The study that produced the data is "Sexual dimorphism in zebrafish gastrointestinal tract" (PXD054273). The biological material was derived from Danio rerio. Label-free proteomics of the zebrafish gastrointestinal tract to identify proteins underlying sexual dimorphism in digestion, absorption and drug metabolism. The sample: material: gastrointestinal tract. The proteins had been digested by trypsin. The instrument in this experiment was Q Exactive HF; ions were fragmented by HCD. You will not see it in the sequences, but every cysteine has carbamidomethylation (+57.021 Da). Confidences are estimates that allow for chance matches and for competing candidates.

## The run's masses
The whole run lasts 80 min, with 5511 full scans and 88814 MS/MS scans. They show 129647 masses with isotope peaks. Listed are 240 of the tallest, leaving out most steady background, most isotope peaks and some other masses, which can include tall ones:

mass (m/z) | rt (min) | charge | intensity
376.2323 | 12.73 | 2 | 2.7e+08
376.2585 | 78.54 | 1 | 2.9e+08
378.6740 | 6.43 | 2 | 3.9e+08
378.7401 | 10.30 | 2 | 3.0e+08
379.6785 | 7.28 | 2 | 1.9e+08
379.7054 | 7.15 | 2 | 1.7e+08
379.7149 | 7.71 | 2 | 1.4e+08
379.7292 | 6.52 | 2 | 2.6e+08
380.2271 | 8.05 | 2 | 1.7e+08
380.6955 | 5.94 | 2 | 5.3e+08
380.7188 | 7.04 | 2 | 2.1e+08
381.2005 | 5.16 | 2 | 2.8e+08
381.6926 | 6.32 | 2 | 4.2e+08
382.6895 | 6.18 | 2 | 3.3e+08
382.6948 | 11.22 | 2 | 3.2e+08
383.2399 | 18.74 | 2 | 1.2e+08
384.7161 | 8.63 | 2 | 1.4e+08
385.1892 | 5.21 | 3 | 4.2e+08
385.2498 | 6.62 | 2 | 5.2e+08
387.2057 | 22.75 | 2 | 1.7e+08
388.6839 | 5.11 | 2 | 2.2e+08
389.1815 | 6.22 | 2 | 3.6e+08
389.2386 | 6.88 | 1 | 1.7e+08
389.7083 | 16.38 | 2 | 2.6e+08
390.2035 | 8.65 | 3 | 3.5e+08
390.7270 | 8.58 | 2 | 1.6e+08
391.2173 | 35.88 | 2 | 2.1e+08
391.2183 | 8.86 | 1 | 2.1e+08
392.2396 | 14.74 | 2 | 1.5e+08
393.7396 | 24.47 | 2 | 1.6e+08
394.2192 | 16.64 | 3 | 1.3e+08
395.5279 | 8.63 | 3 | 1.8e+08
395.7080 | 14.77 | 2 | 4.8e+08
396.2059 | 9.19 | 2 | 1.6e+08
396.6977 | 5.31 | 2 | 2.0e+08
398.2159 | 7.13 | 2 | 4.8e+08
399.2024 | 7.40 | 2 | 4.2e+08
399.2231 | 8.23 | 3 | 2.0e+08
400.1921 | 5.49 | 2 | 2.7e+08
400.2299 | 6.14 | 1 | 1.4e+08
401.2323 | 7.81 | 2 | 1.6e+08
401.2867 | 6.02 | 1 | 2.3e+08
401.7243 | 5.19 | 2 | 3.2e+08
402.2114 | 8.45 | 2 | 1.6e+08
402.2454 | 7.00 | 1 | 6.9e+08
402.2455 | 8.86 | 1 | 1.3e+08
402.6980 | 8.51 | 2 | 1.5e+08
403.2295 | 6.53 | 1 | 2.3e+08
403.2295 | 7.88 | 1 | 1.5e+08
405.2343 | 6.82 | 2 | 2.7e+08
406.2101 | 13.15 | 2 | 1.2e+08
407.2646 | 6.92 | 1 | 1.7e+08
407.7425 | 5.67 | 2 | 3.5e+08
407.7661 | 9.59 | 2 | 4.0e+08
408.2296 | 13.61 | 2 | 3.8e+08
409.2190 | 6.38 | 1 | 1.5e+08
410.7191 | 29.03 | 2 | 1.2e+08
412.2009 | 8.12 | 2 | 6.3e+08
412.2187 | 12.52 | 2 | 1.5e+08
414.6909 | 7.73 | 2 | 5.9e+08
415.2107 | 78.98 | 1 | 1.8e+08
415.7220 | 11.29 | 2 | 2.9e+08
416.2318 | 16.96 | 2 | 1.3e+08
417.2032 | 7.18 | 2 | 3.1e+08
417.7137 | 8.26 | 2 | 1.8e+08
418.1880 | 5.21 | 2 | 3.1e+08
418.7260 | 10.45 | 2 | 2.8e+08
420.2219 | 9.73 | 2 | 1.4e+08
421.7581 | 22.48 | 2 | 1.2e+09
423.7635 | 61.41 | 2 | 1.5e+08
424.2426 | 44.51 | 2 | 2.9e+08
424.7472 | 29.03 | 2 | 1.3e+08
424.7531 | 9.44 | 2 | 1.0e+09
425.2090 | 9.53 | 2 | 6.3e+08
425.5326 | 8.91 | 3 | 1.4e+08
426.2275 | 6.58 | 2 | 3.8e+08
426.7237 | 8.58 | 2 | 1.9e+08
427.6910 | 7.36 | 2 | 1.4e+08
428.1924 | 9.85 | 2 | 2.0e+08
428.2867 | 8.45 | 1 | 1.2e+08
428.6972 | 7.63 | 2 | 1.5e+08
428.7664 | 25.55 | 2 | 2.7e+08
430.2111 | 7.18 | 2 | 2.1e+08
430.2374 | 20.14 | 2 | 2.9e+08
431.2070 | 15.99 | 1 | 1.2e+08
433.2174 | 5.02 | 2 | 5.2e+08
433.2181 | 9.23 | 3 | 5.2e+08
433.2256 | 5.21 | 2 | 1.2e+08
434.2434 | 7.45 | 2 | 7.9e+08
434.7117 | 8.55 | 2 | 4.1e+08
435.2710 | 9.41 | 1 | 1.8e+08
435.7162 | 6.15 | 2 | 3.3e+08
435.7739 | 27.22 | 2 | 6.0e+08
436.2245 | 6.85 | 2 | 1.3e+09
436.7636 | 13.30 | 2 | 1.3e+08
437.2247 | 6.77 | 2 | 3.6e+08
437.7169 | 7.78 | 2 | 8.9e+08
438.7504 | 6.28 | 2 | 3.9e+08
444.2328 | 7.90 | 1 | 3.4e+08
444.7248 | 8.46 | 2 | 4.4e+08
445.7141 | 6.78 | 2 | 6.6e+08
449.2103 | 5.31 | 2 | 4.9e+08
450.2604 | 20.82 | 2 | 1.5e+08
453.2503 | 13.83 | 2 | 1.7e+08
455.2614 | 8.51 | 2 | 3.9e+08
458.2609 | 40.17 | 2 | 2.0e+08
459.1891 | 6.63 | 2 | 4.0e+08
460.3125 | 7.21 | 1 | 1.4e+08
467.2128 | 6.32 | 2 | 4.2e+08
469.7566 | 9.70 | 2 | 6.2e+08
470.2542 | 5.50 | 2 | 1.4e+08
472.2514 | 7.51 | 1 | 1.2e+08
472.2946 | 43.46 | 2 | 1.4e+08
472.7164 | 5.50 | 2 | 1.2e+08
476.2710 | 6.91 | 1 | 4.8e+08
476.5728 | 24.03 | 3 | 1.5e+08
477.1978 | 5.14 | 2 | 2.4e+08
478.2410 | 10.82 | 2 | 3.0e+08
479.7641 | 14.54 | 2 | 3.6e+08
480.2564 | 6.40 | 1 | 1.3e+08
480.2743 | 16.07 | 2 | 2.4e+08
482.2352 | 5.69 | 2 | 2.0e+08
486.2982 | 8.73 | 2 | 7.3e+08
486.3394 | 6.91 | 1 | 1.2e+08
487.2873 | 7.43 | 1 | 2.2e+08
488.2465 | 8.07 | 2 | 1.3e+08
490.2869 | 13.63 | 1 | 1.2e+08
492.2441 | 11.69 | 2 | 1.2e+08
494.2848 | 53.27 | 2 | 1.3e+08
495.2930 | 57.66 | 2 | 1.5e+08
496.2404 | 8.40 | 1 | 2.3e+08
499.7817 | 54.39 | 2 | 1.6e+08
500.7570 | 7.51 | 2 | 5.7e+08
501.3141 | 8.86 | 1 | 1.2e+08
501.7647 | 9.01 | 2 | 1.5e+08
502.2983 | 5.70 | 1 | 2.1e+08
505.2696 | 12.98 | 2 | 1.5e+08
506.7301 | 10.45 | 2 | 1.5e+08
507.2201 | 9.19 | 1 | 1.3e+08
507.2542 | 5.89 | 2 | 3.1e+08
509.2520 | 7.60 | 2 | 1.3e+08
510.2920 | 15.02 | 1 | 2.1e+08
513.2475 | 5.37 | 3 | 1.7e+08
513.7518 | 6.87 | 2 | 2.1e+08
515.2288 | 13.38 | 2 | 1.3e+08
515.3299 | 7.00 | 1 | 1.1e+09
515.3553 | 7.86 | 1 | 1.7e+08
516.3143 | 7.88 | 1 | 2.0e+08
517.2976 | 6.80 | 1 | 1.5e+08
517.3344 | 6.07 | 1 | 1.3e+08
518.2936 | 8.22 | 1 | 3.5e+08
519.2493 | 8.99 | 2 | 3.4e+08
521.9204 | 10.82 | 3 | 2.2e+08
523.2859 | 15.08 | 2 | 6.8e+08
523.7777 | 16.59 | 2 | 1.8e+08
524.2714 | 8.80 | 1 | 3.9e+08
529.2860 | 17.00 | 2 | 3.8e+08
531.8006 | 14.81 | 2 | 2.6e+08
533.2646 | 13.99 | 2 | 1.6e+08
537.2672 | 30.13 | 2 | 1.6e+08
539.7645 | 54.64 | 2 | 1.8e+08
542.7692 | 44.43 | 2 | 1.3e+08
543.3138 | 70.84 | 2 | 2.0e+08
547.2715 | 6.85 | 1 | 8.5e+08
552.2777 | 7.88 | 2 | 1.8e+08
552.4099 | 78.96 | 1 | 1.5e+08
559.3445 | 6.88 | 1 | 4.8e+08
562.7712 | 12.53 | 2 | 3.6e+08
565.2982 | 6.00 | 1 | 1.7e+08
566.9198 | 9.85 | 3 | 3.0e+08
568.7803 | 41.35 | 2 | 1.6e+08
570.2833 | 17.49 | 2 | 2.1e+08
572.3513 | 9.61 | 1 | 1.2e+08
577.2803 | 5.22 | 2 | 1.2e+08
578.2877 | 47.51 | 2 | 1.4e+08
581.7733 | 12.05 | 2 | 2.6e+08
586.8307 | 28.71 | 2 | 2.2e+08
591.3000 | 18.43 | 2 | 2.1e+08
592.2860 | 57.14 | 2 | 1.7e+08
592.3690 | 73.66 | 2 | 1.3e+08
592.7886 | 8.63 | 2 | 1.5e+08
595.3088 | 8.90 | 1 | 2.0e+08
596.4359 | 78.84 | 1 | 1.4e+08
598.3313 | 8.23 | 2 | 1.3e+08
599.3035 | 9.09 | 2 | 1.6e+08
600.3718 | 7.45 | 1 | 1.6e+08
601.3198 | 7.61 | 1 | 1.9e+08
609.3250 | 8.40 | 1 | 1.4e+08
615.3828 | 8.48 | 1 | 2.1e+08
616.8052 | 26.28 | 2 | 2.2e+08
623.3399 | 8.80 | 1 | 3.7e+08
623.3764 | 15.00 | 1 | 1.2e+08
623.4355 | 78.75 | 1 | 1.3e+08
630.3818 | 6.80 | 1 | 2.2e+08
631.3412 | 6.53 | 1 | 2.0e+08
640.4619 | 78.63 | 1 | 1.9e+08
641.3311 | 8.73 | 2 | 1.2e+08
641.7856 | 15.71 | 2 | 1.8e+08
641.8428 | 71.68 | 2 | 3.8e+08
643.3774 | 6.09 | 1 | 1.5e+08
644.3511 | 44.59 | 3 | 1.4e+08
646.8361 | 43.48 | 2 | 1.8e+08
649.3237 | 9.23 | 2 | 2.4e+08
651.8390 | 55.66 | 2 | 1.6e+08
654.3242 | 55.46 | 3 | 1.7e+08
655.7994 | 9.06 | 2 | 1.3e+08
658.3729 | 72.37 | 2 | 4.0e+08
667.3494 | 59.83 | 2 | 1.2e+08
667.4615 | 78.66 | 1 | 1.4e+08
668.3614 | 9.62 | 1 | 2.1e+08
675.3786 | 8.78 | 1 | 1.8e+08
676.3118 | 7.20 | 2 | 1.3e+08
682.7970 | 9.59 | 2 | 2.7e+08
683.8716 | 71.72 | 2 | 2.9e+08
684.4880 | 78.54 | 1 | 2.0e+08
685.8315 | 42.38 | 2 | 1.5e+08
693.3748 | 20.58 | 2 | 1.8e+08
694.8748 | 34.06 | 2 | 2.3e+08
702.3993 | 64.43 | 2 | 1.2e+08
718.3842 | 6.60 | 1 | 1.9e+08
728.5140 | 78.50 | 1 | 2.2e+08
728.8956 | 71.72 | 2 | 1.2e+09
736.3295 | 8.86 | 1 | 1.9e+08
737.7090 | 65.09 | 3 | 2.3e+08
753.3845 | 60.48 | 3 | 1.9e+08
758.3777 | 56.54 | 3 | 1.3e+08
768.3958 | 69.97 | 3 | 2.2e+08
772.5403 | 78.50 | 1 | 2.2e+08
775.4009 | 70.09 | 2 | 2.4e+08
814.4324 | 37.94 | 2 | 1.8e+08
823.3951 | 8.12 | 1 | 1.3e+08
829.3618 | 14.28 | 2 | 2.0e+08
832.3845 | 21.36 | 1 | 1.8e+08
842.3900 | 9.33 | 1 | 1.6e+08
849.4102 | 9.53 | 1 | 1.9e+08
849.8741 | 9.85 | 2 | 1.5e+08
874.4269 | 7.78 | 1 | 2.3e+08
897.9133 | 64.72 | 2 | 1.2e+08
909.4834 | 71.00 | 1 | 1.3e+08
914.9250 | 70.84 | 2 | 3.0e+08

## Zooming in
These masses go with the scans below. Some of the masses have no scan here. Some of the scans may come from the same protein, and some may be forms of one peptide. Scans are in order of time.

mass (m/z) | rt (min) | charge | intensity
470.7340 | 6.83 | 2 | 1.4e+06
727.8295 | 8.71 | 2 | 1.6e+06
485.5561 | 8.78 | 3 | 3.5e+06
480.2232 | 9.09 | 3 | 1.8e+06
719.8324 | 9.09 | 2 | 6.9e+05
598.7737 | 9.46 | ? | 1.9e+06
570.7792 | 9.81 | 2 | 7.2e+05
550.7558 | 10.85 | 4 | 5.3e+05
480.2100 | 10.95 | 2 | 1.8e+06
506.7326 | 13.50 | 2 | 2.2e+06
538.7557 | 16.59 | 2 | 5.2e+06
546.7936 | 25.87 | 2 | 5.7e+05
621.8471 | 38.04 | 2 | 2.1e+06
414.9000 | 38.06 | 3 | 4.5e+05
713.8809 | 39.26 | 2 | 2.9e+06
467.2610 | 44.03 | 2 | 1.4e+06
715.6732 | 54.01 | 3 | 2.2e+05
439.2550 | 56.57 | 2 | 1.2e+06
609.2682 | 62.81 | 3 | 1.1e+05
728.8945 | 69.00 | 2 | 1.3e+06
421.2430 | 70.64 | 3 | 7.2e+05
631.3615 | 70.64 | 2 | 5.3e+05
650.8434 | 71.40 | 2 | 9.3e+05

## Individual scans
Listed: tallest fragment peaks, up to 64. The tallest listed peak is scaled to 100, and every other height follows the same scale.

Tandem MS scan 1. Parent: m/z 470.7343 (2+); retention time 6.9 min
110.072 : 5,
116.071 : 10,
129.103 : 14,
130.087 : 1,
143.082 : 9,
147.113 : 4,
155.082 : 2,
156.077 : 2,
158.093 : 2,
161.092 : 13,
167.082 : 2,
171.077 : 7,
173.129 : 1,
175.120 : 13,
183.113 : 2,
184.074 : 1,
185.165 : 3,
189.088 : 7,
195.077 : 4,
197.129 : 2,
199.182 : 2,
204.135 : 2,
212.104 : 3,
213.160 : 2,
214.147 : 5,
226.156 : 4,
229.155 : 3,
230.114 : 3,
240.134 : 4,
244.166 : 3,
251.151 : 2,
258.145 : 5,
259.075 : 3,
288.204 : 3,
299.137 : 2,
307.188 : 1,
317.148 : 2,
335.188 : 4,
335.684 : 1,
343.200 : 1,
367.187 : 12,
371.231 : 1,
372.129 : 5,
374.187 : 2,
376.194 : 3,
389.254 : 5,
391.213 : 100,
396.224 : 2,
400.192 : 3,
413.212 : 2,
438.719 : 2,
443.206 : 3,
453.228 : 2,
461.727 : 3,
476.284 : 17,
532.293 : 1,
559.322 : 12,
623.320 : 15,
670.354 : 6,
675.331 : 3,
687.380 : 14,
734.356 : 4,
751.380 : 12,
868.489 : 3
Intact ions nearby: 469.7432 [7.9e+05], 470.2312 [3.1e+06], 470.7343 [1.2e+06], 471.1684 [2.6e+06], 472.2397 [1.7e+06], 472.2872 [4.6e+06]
Annotated peaks: 158.09 -> y1-NH3, 161.09 -> a2, 171.08 -> b2-H2O, 175.12 -> y1, 189.09 -> b2, 288.20 -> y2, 299.14 -> b3-H2O, 317.15 -> b3, 367.19 -> y6-H2O 2+, 376.19 -> y6 2+, 389.25 -> y3, 476.28 -> y4, 559.32 -> y5-CH4SO, 623.32 -> y5, 687.38 -> y6-CH4SO, 734.36 -> y6-NH3, 751.38 -> y6
Top hit: STQM[Oxidation]STIR as its M+1 isotope - almost certain, 99%
Source protein: Collagen alpha-1(VI) chain (col6a1, A0AB32U3A8)

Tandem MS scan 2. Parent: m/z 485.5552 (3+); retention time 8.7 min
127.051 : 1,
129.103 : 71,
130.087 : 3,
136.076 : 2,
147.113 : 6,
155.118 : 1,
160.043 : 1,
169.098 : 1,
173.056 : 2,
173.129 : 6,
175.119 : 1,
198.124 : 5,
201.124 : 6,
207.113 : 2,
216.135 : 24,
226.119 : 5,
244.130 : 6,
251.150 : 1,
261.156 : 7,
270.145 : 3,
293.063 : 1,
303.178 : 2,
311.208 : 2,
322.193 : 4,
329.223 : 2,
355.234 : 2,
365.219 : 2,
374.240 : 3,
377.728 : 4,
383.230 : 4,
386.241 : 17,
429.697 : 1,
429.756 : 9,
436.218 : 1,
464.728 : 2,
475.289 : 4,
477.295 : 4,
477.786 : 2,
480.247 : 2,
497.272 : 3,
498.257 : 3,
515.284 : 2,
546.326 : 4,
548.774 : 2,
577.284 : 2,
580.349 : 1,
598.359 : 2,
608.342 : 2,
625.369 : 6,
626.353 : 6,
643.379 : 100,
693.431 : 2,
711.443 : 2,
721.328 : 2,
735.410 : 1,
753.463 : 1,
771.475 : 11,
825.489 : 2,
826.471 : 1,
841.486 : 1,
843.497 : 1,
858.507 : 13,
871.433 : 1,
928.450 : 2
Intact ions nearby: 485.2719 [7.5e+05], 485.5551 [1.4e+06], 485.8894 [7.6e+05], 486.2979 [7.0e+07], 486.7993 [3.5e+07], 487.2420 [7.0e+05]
Annotated peaks: 136.08 -> y2-NH3 2+, 173.06 -> b2, 175.12 -> y1, 436.22 -> y8 2+, 464.73 -> y9 2+, 548.77 -> y11 2+, 577.28 -> y12 2+, 871.43 -> y8, 928.45 -> y9
Top hit: GDEGPAGPEGDKGP[Oxidation]R - less likely, 20%; alternatively GDEGPAGP[Oxidation]EGDKGPR - less likely, 20%
The peaks do not settle the modification site.
Source protein: Collagen alpha-1(VI) chain (col6a1, A0AB32U3A8), if the peptide is right

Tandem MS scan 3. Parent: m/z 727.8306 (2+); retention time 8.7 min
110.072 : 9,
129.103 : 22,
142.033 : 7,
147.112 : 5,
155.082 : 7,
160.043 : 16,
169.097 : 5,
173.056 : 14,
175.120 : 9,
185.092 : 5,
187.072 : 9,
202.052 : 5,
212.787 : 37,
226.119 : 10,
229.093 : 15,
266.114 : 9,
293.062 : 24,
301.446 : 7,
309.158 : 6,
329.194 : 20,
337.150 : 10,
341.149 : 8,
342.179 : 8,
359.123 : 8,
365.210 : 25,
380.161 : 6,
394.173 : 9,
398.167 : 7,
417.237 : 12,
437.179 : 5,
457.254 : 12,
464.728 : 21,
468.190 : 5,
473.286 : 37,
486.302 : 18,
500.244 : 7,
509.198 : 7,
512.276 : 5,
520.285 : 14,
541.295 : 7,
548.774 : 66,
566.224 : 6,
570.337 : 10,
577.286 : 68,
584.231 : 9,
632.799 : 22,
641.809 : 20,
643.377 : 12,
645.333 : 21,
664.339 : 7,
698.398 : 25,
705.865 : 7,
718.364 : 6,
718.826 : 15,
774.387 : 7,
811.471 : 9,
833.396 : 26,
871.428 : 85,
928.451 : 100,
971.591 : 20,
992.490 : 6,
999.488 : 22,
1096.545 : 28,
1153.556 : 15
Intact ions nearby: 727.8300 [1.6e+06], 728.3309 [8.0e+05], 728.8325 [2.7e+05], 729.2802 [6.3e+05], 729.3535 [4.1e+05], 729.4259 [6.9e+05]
Annotated peaks: 155.08 -> GP internal, 169.10 -> PA internal, 173.06 -> b2, 175.12 -> y1, 187.07 -> EG internal, 226.12 -> GPA internal, 341.15 -> GPEG internal, 359.12 -> b4, 464.73 -> y9 2+, 473.29 -> y4, 500.24 -> y10 2+, 509.20 -> b6-H2O, 548.77 -> y11 2+, 566.22 -> b7-H2O, 577.29 -> y12 2+, 584.23 -> b7, 632.80 -> y13-H2O 2+, 641.81 -> y13 2+, 645.33 -> y6, 718.83 -> parent-H2O 2+, 774.39 -> y7, 871.43 -> y8, 928.45 -> y9, 999.49 -> y10, 1096.55 -> y11, 1153.56 -> y12
Top hit: GDEGPAGPEGDKGP[Oxidation]R - more likely than not, 70%
Source protein: Collagen alpha-1(VI) chain (col6a1, A0AB32U3A8), if the peptide is right

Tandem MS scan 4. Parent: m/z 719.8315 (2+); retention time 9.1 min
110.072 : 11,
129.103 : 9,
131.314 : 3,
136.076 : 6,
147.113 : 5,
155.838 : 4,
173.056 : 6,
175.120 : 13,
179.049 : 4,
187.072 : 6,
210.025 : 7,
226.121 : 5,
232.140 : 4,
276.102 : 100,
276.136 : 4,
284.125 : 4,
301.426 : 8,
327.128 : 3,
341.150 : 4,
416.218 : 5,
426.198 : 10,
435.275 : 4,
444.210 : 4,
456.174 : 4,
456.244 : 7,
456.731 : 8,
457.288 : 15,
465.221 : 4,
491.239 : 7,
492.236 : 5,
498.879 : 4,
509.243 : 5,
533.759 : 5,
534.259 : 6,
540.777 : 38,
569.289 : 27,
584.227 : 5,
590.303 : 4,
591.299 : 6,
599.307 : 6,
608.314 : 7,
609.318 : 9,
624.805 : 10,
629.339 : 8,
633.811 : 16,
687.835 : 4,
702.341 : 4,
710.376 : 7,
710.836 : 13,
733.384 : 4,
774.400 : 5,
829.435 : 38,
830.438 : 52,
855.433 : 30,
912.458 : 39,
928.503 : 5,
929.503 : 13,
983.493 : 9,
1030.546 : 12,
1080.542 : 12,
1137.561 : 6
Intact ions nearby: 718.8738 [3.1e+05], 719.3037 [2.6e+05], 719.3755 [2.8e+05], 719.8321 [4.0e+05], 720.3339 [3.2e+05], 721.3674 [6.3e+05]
Annotated peaks: 173.06 -> b2, 175.12 -> y1, 226.12 -> GPA internal, 284.13 -> EGP internal, 456.17 -> b5, 456.73 -> y9 2+, 457.29 -> y4, 540.78 -> y11 2+, 569.29 -> y12 2+, 584.23 -> b7, 624.81 -> y13-H2O 2+, 629.34 -> y6, 633.81 -> y13 2+, 710.84 -> parent-H2O 2+, 855.43 -> y8, 912.46 -> y9, 983.49 -> y10, 1080.54 -> y11, 1137.56 -> y12
Top hit: GDEGPAGPEGDKGPR - almost certain, 99%
Source protein: Collagen alpha-1(VI) chain (col6a1, A0AB32U3A8)

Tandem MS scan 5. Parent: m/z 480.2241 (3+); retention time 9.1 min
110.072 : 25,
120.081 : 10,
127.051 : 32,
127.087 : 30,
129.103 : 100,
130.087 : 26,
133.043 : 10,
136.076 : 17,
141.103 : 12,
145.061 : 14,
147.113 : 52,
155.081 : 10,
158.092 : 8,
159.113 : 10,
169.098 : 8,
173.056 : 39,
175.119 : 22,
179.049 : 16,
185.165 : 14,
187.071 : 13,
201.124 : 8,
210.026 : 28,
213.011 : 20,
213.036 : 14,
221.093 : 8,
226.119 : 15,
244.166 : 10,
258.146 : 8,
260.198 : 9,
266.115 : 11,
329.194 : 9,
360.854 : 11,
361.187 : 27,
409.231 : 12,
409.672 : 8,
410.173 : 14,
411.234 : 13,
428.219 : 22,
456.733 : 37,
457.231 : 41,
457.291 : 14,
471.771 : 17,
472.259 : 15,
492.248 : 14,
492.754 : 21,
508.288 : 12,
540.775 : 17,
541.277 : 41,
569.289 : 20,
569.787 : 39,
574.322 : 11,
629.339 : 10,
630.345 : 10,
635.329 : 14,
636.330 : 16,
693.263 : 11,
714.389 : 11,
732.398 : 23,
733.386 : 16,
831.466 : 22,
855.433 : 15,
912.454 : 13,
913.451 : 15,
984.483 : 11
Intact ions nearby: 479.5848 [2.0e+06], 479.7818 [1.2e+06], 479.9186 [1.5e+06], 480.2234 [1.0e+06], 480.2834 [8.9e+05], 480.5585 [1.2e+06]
Same neutral mass as scan 4, at another charge and at about the same time. The peaks in common include that scan's y1, y4, y6, y8, y9, y9 2+, y11 2+ and y12 2+.
Annotated peaks: 145.06 -> a2, 158.09 -> y1-NH3, 173.06 -> b2, 175.12 -> y1, 226.12 -> GPA internal, 329.19 -> y3, 428.22 -> y8 2+, 456.73 -> y9 2+, 457.23 -> y9 2+ M+1, 457.29 -> y4, 492.25 -> y10 2+, 540.78 -> y11 2+, 569.29 -> y12 2+, 629.34 -> y6, 855.43 -> y8, 912.45 -> y9
Top hit: GDEGPAGPEGDKGPR - almost certain, 99%
Source protein: Collagen alpha-1(VI) chain (col6a1, A0AB32U3A8)

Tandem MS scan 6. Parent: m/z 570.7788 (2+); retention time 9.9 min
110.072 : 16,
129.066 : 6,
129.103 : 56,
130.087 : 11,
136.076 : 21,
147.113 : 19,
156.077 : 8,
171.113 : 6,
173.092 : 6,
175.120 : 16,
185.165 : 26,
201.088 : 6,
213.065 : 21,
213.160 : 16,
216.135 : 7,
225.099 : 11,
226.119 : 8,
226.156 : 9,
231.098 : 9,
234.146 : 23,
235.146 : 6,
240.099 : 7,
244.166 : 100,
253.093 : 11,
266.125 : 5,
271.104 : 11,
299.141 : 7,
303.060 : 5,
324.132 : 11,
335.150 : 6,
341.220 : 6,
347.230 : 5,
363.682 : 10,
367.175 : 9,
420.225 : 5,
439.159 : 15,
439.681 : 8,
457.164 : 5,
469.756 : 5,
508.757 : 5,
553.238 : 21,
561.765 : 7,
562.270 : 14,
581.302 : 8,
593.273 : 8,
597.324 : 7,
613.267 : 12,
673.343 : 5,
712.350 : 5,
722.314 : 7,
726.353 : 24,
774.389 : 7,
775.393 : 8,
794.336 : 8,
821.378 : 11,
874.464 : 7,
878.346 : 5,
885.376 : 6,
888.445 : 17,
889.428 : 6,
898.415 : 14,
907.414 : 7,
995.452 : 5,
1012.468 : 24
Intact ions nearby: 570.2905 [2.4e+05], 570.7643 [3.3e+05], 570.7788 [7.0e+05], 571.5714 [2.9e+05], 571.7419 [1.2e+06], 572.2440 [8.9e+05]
Annotated peaks: 129.10 -> y1-H2O, 130.09 -> y1-NH3, 136.08 -> imm(Y), 147.11 -> y1, 216.14 -> y2-H2O, 226.12 -> b2-NH3, 234.15 -> y2, 347.23 -> y3, 562.27 -> parent-NH3 2+, 597.32 -> y5, 613.27 -> b6-H2O, 712.35 -> y6, 794.34 -> b7, 898.42 -> y8, 907.41 -> b8, 1012.47 -> y9
Top hit: KNADDSYLSK - almost certain, 99%
Source protein: Uncharacterized protein LOC100009654 (wu:fb58f07, A2RV44)

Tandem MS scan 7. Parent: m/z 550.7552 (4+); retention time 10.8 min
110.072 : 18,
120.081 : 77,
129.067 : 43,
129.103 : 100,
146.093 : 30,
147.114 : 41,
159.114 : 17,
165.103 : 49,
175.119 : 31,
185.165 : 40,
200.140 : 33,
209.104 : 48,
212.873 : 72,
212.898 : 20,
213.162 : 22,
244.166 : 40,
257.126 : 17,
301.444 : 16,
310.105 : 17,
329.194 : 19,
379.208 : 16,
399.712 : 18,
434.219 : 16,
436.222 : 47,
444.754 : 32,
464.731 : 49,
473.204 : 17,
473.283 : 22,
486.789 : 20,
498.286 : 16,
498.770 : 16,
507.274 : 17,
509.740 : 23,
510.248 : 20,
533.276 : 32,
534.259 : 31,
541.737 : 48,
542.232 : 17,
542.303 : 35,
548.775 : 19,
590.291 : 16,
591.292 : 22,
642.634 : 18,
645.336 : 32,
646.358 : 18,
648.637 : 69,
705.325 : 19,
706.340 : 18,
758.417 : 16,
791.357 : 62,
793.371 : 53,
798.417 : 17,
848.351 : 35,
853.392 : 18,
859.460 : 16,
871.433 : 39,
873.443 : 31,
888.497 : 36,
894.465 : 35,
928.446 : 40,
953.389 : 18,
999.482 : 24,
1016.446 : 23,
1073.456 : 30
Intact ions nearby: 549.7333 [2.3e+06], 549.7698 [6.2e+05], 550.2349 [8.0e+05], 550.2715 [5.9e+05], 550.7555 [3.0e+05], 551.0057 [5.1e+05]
Annotated peaks: none
Top hit: no peptide assigned

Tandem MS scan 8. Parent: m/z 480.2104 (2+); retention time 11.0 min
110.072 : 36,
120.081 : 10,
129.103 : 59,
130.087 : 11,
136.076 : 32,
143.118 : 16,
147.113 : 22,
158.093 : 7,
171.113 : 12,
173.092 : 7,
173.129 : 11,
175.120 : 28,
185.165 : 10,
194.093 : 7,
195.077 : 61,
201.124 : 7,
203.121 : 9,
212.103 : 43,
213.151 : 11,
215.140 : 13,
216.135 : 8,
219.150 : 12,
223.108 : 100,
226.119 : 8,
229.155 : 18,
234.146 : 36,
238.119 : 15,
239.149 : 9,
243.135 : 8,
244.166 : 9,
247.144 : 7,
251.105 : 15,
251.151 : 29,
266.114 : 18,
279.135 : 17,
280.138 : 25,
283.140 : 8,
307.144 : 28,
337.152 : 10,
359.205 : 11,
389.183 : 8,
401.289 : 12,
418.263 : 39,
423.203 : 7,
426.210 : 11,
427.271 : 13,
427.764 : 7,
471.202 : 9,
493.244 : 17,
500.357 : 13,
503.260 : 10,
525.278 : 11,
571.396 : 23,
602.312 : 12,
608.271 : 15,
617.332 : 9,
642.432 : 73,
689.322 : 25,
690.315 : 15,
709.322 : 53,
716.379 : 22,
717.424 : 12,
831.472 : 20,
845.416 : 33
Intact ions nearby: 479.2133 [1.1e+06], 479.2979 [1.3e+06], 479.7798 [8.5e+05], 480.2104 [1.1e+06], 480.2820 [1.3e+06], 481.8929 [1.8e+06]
Annotated peaks: 129.10 -> y1-H2O, 130.09 -> y1-NH3, 136.08 -> imm(Y), 147.11 -> y1, 223.11 -> a2, 238.12 -> y4-H2O 2+, 251.11 -> b2, 307.14 -> y2, 389.18 -> y3-NH3, 471.20 -> parent-H2O 2+, 493.24 -> y4, 608.27 -> y5, 709.32 -> y6
Top hit: SYTDSVCK - almost certain, 99%
Source protein: Sodium channel protein type 4 subunit alpha B (scn4ab, Q20JQ7)

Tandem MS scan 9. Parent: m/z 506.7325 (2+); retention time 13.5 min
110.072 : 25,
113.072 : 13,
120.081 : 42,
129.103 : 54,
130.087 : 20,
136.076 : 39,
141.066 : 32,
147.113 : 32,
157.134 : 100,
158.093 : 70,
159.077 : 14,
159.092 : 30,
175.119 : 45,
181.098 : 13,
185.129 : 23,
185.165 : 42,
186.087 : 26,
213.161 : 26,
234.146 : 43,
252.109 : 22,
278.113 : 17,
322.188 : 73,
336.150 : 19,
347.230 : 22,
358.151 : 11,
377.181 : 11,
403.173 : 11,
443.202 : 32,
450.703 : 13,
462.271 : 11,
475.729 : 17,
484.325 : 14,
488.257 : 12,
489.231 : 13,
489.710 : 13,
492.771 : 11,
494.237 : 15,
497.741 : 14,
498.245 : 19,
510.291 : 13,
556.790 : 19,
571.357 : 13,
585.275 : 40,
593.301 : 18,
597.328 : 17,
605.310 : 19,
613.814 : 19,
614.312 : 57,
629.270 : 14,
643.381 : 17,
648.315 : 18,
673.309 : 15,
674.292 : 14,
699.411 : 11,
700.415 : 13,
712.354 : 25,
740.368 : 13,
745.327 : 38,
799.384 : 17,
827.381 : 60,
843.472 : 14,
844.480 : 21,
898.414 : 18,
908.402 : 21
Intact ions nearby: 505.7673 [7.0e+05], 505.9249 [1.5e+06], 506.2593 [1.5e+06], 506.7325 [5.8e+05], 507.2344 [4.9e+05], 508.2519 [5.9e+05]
Compared with scan 6, this peptide measures about 128.09 Da lighter. The peaks in common include scan 6's y1, y2, y3, y5, y6 and y8.
Annotated peaks: 129.10 -> y1-H2O, 130.09 -> y1-NH3, 136.08 -> imm(Y), 147.11 -> y1, 158.09 -> a2, 186.09 -> b2, 234.15 -> y2, 347.23 -> y3, 510.29 -> y4, 597.33 -> y5, 712.35 -> y6, 827.38 -> y7, 898.41 -> y8
Top hit: NADDSYLSK - almost certain, 99%
Source protein: Uncharacterized protein LOC100009654 (wu:fb58f07, A2RV44)

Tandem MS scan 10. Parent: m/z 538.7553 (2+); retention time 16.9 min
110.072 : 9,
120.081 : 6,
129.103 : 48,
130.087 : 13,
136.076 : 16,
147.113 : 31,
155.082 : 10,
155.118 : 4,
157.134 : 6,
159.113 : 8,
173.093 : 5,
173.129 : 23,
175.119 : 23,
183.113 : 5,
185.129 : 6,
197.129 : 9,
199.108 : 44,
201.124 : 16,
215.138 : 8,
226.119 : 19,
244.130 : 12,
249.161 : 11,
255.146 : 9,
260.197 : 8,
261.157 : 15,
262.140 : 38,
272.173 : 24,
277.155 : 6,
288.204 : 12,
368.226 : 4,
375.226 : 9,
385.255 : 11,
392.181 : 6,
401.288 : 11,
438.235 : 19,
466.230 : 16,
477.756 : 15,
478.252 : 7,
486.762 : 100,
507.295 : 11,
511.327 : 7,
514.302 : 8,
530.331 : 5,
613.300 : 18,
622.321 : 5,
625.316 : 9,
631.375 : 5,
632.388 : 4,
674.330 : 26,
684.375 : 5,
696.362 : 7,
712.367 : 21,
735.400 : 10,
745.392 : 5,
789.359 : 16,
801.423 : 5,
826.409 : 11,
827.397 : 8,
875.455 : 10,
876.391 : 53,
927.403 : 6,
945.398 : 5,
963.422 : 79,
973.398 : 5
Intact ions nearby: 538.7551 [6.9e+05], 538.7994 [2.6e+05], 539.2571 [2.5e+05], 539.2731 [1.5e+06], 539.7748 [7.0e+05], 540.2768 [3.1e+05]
Annotated peaks: 173.13 -> a2, 175.12 -> y1, 183.11 -> b2-H2O, 201.12 -> b2, 255.15 -> y2-NH3, 272.17 -> y2, 368.23 -> y3-NH3, 385.26 -> y3, 514.30 -> y4, 674.33 -> y5, 789.36 -> y6, 876.39 -> y7, 963.42 -> y8
Top hit: ISSDCELPR - almost certain, 99%
Source protein: Sodium channel protein type 4 subunit alpha B (scn4ab, Q20JQ7)

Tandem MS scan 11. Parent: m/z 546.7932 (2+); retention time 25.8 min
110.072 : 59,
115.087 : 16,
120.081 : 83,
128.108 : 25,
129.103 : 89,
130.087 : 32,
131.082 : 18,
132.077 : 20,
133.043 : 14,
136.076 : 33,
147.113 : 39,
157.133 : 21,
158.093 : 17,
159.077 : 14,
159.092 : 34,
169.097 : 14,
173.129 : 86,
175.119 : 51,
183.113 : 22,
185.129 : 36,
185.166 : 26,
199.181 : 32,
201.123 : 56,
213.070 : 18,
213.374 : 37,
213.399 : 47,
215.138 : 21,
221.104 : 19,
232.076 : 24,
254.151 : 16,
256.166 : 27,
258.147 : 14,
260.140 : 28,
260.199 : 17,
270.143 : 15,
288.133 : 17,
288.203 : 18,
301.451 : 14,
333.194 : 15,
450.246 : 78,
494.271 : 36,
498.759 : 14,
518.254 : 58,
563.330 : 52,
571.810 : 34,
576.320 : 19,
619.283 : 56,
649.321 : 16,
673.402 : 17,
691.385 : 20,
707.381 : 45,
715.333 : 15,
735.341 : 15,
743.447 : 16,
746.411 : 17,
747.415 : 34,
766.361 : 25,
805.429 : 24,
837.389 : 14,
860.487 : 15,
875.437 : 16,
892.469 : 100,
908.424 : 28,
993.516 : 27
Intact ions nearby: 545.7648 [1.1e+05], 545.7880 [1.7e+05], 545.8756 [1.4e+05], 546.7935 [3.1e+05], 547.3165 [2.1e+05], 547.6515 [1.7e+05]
Annotated peaks: 120.08 -> imm(F), 158.09 -> y1-NH3, 173.13 -> a2, 175.12 -> y1, 183.11 -> b2-H2O, 201.12 -> b2, 270.14 -> b3-H2O, 450.25 -> y4, 563.33 -> y5, 691.39 -> y6, 805.43 -> y7, 875.44 -> y8-NH3, 892.47 -> y8, 993.52 -> y9
Top hit: VTSNQLGFAR - almost certain, 99%
Source protein: S-adenosylmethionine-dependent nucleotide dehydratase RSAD2 (rsad2, Q5RH95)

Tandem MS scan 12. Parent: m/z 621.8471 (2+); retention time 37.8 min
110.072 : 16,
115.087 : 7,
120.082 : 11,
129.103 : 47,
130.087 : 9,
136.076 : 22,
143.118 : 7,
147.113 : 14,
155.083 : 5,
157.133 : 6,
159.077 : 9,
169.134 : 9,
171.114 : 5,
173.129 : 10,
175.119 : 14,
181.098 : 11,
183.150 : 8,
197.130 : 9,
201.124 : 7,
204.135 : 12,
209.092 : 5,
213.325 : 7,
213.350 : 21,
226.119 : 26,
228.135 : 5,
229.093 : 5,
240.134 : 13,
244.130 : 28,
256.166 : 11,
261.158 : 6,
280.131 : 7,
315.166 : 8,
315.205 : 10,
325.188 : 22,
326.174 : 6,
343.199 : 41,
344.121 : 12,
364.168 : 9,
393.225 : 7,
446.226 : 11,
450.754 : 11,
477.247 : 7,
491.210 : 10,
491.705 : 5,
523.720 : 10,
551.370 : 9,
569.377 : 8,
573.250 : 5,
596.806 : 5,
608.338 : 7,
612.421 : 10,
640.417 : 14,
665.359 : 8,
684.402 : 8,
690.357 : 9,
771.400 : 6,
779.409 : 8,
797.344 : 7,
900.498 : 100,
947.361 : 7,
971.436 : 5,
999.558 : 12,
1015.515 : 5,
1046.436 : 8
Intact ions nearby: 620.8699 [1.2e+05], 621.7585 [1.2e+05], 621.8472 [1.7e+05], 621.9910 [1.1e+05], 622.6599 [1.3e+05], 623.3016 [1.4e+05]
Annotated peaks: 129.10 -> y1-H2O, 130.09 -> y1-NH3, 147.11 -> y1, 169.13 -> VP-CO internal, 197.13 -> VP internal, 204.14 -> y2, 226.12 -> b2-H2O, 228.14 -> LN internal, 244.13 -> b2, 315.21 -> a3, 325.19 -> b3-H2O, 326.17 -> b3-NH3, 343.20 -> b3, 364.17 -> y3, 450.75 -> y8 2+, 477.25 -> y4, 690.36 -> y6, 900.50 -> y8, 999.56 -> y9
Top hit: DKVPLNVLCGK - almost certain, 99%
Source protein: Collagen alpha-1(VI) chain (col6a1, A0AB32U3A8)

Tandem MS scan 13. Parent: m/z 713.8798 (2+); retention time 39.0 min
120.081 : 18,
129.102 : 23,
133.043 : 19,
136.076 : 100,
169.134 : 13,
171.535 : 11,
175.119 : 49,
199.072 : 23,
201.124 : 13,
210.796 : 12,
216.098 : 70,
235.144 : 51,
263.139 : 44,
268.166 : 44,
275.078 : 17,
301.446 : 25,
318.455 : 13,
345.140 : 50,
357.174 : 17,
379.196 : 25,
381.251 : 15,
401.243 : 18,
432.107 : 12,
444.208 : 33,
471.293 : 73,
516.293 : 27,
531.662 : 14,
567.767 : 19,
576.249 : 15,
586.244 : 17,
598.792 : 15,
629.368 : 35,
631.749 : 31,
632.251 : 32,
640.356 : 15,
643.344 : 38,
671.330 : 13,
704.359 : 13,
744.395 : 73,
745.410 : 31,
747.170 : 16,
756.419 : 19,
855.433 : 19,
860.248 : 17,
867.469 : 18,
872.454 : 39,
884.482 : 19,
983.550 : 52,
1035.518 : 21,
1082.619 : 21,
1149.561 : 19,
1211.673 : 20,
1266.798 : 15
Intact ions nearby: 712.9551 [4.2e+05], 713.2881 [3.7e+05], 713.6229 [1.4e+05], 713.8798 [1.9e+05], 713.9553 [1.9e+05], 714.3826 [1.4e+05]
Annotated peaks: 129.10 -> y1-H2O, 199.07 -> b2-NH3, 216.10 -> b2, 345.14 -> b3, 357.17 -> QEV internal, 444.21 -> b4, 471.29 -> y4, 643.34 -> y6, 671.33 -> b6, 756.42 -> y7, 867.47 -> y8-NH3, 884.48 -> y8, 983.55 -> y9, 1035.52 -> b10-H2O, 1082.62 -> y10, 1149.56 -> b11-H2O, 1211.67 -> y11
Top hit: SQEVVQLGDPNIK - almost certain, 99%
Source protein: Collagen alpha-1(VI) chain (col6a1, A0AB32U3A8)

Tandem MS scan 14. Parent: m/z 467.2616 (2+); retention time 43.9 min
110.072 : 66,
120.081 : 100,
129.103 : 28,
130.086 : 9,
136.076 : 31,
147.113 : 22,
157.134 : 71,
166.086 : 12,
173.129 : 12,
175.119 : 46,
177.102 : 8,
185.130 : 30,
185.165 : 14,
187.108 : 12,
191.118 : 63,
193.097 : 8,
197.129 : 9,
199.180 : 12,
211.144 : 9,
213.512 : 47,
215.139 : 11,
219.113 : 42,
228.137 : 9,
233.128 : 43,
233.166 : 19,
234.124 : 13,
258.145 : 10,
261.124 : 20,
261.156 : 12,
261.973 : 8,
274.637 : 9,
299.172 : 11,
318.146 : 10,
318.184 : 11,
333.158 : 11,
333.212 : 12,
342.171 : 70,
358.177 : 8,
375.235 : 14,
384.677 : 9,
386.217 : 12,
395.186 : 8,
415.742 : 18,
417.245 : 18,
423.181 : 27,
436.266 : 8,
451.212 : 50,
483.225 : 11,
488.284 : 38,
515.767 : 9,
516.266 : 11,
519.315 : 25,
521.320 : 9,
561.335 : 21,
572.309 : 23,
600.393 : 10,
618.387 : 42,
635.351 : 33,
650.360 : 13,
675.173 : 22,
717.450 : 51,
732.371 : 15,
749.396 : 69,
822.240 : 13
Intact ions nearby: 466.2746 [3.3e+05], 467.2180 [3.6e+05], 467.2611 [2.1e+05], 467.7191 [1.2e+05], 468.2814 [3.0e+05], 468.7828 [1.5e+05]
Annotated peaks: 120.08 -> imm(F), 157.13 -> a2, 175.12 -> y1, 185.13 -> b2, 299.17 -> b3, 318.18 -> y5 2+, 333.16 -> NFA internal, 417.25 -> y3, 488.28 -> y4, 635.35 -> y5, 732.37 -> y6-NH3, 749.40 -> y6
Top hit: ALNFAIER - almost certain, 98%
Source protein: Collagen alpha-1(VI) chain (col6a1, A0AB32U3A8)

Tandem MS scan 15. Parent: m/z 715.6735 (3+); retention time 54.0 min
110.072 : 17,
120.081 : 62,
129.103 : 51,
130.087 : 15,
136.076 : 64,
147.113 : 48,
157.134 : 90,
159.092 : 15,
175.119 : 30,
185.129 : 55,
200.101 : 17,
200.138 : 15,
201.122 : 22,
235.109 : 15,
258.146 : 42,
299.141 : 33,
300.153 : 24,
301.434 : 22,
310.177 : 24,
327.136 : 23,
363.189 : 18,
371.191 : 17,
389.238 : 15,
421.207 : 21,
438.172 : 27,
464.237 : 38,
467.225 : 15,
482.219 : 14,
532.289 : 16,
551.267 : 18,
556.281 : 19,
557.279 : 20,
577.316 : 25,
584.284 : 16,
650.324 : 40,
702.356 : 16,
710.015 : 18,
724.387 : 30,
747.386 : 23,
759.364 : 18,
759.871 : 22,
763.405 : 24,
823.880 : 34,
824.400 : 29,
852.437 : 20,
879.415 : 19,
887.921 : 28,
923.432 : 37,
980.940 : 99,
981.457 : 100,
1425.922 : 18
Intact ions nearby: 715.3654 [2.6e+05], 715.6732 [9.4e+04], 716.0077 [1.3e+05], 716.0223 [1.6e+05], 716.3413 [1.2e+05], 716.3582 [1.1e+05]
Annotated peaks: 129.10 -> y1-H2O, 130.09 -> y1-NH3, 136.08 -> imm(Y), 147.11 -> y1, 157.13 -> a2, 159.09 -> imm(W), 185.13 -> b2, 200.10 -> AQ internal, 300.15 -> b3, 310.18 -> y2, 371.19 -> b4, 482.22 -> b5-NH3, 650.32 -> y5, 747.39 -> y6, 759.36 -> y12 2+, 759.87 -> y12 2+ M+1, 823.88 -> y13 2+, 879.42 -> y14-NH3 2+, 887.92 -> y14 2+, 923.43 -> y15 2+, 980.94 -> y16 2+
Top hit: ALDAQEDIERPCPPGWYK - almost certain, 99%
Source protein: Sodium channel protein type 4 subunit alpha B (scn4ab, Q20JQ7)

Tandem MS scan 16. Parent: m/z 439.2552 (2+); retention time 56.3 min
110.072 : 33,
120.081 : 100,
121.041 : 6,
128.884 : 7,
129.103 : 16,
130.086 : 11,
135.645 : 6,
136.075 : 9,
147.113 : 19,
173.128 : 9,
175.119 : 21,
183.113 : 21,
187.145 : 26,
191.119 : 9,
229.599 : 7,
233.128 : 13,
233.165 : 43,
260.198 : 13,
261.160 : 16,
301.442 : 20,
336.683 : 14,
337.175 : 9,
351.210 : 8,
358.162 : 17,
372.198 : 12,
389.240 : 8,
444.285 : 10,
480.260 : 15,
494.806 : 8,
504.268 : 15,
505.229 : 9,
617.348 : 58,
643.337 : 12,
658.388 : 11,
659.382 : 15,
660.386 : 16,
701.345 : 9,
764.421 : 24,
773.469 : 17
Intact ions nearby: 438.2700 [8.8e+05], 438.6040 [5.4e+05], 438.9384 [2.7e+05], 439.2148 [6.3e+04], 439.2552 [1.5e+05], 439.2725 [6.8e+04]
Annotated peaks: 120.08 -> imm(F), 129.10 -> y1-H2O, 130.09 -> y1-NH3, 147.11 -> y1, 233.17 -> a2, 260.20 -> y2, 261.16 -> b2, 358.16 -> IDE internal, 389.24 -> y3, 504.27 -> y4, 505.23 -> FIDE internal, 617.35 -> y5, 764.42 -> y6
Top hit: LFIDELK - almost certain, 99%
Source protein: Collagen alpha-1(VI) chain (col6a1, A0AB32U3A8)

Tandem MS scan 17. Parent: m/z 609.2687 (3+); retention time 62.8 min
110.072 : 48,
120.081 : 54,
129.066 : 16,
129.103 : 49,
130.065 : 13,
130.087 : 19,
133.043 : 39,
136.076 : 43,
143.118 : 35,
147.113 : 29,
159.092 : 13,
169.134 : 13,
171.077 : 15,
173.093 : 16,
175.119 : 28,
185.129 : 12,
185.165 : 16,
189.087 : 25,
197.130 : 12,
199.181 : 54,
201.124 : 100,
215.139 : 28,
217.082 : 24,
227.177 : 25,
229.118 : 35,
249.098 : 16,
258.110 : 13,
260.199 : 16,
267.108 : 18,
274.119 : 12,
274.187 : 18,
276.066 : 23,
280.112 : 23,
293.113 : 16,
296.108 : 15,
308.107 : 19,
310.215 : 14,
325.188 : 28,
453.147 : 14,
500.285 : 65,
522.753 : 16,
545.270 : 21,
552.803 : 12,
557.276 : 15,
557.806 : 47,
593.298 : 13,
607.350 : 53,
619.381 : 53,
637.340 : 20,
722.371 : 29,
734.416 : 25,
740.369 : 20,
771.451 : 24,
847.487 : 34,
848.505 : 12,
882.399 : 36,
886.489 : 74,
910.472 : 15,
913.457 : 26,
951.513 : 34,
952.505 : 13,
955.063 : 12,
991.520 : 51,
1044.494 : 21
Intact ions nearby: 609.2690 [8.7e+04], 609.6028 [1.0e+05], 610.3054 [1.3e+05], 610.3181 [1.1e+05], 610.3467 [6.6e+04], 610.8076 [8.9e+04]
Annotated peaks: 110.07 -> imm(H), 120.08 -> imm(F), 133.04 -> imm(C(cam)), 136.08 -> imm(Y), 175.12 -> y1, 189.09 -> a2, 217.08 -> b2, 274.19 -> y2, 453.15 -> CYE internal, 500.29 -> y4, 522.75 -> y8 2+, 637.34 -> y5, 913.46 -> y7, 1044.49 -> y8
Top hit: TDCYELMEFHPEVR - highly likely, 90%
Source protein: Sodium channel protein type 4 subunit alpha B (scn4ab, Q20JQ7)

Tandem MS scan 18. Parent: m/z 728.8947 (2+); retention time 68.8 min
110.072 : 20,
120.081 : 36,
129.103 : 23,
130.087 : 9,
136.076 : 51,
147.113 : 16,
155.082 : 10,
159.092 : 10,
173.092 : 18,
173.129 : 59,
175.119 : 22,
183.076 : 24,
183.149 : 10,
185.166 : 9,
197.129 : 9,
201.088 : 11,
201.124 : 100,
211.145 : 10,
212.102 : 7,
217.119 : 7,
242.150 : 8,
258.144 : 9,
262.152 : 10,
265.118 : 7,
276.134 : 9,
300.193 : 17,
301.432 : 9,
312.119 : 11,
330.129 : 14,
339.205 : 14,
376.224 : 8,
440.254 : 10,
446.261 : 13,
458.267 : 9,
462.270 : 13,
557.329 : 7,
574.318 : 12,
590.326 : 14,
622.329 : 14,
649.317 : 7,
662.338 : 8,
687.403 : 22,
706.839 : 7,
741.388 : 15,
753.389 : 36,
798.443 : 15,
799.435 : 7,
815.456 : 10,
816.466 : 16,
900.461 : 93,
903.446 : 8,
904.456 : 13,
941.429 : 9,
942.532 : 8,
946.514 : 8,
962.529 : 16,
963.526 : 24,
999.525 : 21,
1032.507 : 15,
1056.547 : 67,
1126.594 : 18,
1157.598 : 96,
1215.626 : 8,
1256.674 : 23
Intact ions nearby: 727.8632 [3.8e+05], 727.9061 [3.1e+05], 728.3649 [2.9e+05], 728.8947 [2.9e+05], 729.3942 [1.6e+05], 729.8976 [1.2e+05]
Annotated peaks: 120.08 -> imm(F), 136.08 -> imm(Y), 173.13 -> a2, 175.12 -> y1, 201.12 -> b2, 258.14 -> VTG internal, 262.15 -> y2, 300.19 -> b3, 440.25 -> b5-H2O, 458.27 -> b5, 462.27 -> y4, 557.33 -> b6, 590.33 -> y5, 753.39 -> y6, 900.46 -> y7, 999.53 -> y8, 1056.55 -> y9, 1157.60 -> y10, 1256.67 -> y11
Top hit: SLVTGVFYQTVSR - almost certain, 99%
Source protein: Collagen alpha-1(VI) chain (col6a1, A0AB32U3A8)
Probable second peptide in the scan: EAEYFQLQDLAK/2 at m/z 727.86, with 147.11 -> y1, 201.09 -> b2, 330.13 -> b3, 446.26 -> y4, 574.32 -> y5, 687.40 -> y6, 962.53 -> y8

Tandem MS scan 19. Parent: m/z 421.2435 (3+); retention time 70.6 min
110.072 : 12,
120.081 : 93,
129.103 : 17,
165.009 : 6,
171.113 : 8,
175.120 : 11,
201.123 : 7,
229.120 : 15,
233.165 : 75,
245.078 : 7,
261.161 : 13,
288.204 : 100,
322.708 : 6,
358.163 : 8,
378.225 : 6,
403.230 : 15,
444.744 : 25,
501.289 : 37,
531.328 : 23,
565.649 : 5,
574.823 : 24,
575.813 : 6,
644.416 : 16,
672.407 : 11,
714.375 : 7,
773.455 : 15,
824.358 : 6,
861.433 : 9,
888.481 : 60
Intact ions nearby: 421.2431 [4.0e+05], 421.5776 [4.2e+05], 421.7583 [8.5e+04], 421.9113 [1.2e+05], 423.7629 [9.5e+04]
Compared with scan 16, the neutral mass is about 384.21 Da heavier. The peaks in common include that scan's b2. Shifted by that mass: scan 16's y1 to 531.33 (y4 here), y2 to 644.42 (y5 here), y3 to 773.46 (y6 here), y4 to 888.48 (y7 here).
Annotated peaks: 120.08 -> imm(F), 175.12 -> y1, 201.12 -> ID-CO internal, 229.12 -> ID internal, 233.17 -> a2, 245.08 -> DE internal, 261.16 -> b2, 288.20 -> y2, 322.71 -> y5 2+, 358.16 -> IDE internal, 378.23 -> y6-H2O 2+, 403.23 -> y3, 444.74 -> y7 2+, 501.29 -> y8 2+, 531.33 -> y4, 574.82 -> y9 2+, 644.42 -> y5, 773.46 -> y6, 888.48 -> y7
Top hit: LFIDELKDLR - almost certain, 99%
Source protein: Collagen alpha-1(VI) chain (col6a1, A0AB32U3A8)

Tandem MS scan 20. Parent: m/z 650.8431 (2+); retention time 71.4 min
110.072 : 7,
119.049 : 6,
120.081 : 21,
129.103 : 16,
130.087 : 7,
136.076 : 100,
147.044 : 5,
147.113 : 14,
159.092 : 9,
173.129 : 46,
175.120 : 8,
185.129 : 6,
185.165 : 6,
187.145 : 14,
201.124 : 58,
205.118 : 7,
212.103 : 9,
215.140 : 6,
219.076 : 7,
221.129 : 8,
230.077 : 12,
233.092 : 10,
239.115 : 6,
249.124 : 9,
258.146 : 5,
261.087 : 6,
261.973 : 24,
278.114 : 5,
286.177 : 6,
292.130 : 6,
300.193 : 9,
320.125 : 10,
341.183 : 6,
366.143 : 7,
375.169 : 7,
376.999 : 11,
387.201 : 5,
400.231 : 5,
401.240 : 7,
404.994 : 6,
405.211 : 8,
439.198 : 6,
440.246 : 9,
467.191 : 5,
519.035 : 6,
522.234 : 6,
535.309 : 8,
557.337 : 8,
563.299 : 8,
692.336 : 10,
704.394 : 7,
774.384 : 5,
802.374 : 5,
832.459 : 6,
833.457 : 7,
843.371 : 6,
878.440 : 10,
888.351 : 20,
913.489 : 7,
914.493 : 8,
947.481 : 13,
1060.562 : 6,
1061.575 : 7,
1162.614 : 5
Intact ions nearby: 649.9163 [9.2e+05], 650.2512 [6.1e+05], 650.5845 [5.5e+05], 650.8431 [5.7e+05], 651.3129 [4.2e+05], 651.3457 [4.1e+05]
Against scan 18, the neutral mass is about 156.10 Da lighter. Recurring here: that scan's b2, b3 and b6.
Annotated peaks: 120.08 -> imm(F), 136.08 -> imm(Y), 173.13 -> a2, 201.12 -> b2, 205.12 -> y2, 258.15 -> VTG internal, 300.19 -> b3, 401.24 -> b4, 405.21 -> TGVF internal, 439.20 -> FYQ internal, 440.25 -> b5-H2O, 557.34 -> b6, 704.39 -> b7
Top hit: SLVTGVFYQTVS - almost certain, 98%
Source protein: Collagen alpha-1(VI) chain (col6a1, A0AB32U3A8)

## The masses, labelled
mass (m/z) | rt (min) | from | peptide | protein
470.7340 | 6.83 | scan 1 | STQM[Oxidation]STIR as its M+1 isotope | col6a1
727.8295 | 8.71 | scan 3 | GDEGPAGPEGDKGP[Oxidation]R (uncertain) | col6a1, if the peptide is right
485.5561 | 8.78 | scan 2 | GDEGPAGPEGDKGP[Oxidation]R (only a guess) | col6a1, if the peptide is right
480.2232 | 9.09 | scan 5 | GDEGPAGPEGDKGPR | col6a1
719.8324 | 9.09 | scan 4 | GDEGPAGPEGDKGPR | col6a1
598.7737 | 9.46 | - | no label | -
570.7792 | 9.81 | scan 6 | KNADDSYLSK | wu:fb58f07
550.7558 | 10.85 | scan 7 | no label | -
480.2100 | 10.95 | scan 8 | SYTDSVCK | scn4ab
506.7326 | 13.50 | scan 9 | NADDSYLSK | wu:fb58f07
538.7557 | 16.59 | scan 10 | ISSDCELPR | scn4ab
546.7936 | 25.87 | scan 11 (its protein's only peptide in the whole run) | VTSNQLGFAR | rsad2 (rests on one peptide)
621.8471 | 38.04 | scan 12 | DKVPLNVLCGK | col6a1
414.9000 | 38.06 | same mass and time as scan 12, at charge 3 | DKVPLNVLCGK | col6a1
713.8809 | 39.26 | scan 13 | SQEVVQLGDPNIK | col6a1
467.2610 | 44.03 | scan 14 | ALNFAIER | col6a1
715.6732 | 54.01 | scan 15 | ALDAQEDIERPCPPGWYK | scn4ab
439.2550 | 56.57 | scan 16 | LFIDELK | col6a1
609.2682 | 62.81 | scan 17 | TDCYELMEFHPEVR | scn4ab
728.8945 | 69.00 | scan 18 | SLVTGVFYQTVSR | col6a1
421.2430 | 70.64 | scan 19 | LFIDELKDLR | col6a1
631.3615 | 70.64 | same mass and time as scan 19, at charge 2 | LFIDELKDLR | col6a1
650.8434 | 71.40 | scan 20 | SLVTGVFYQTVS | col6a1

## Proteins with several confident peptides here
- Scans 1, 4, 5, 12, 13, 14, 16, 18, 19 and 20: 9 peptides of Collagen alpha-1(VI) chain (col6a1, A0AB32U3A8). These scans cover residues 65-74, 218-225, 471-485, 697-709, 765-775, 936-943 and 1025-1037 of its 1045 residues. Scans 2 and 3 may belong here too.
- Scans 6 and 9: 2 peptides of Uncharacterized protein LOC100009654 (wu:fb58f07, A2RV44). These scans cover residues 183-192 of its 486 residues.
- Scans 8, 10, 15 and 17: 4 peptides of Sodium channel protein type 4 subunit alpha B (scn4ab, Q20JQ7). These scans cover residues 523-540, 715-731 and 1149-1162 of its 1784 residues.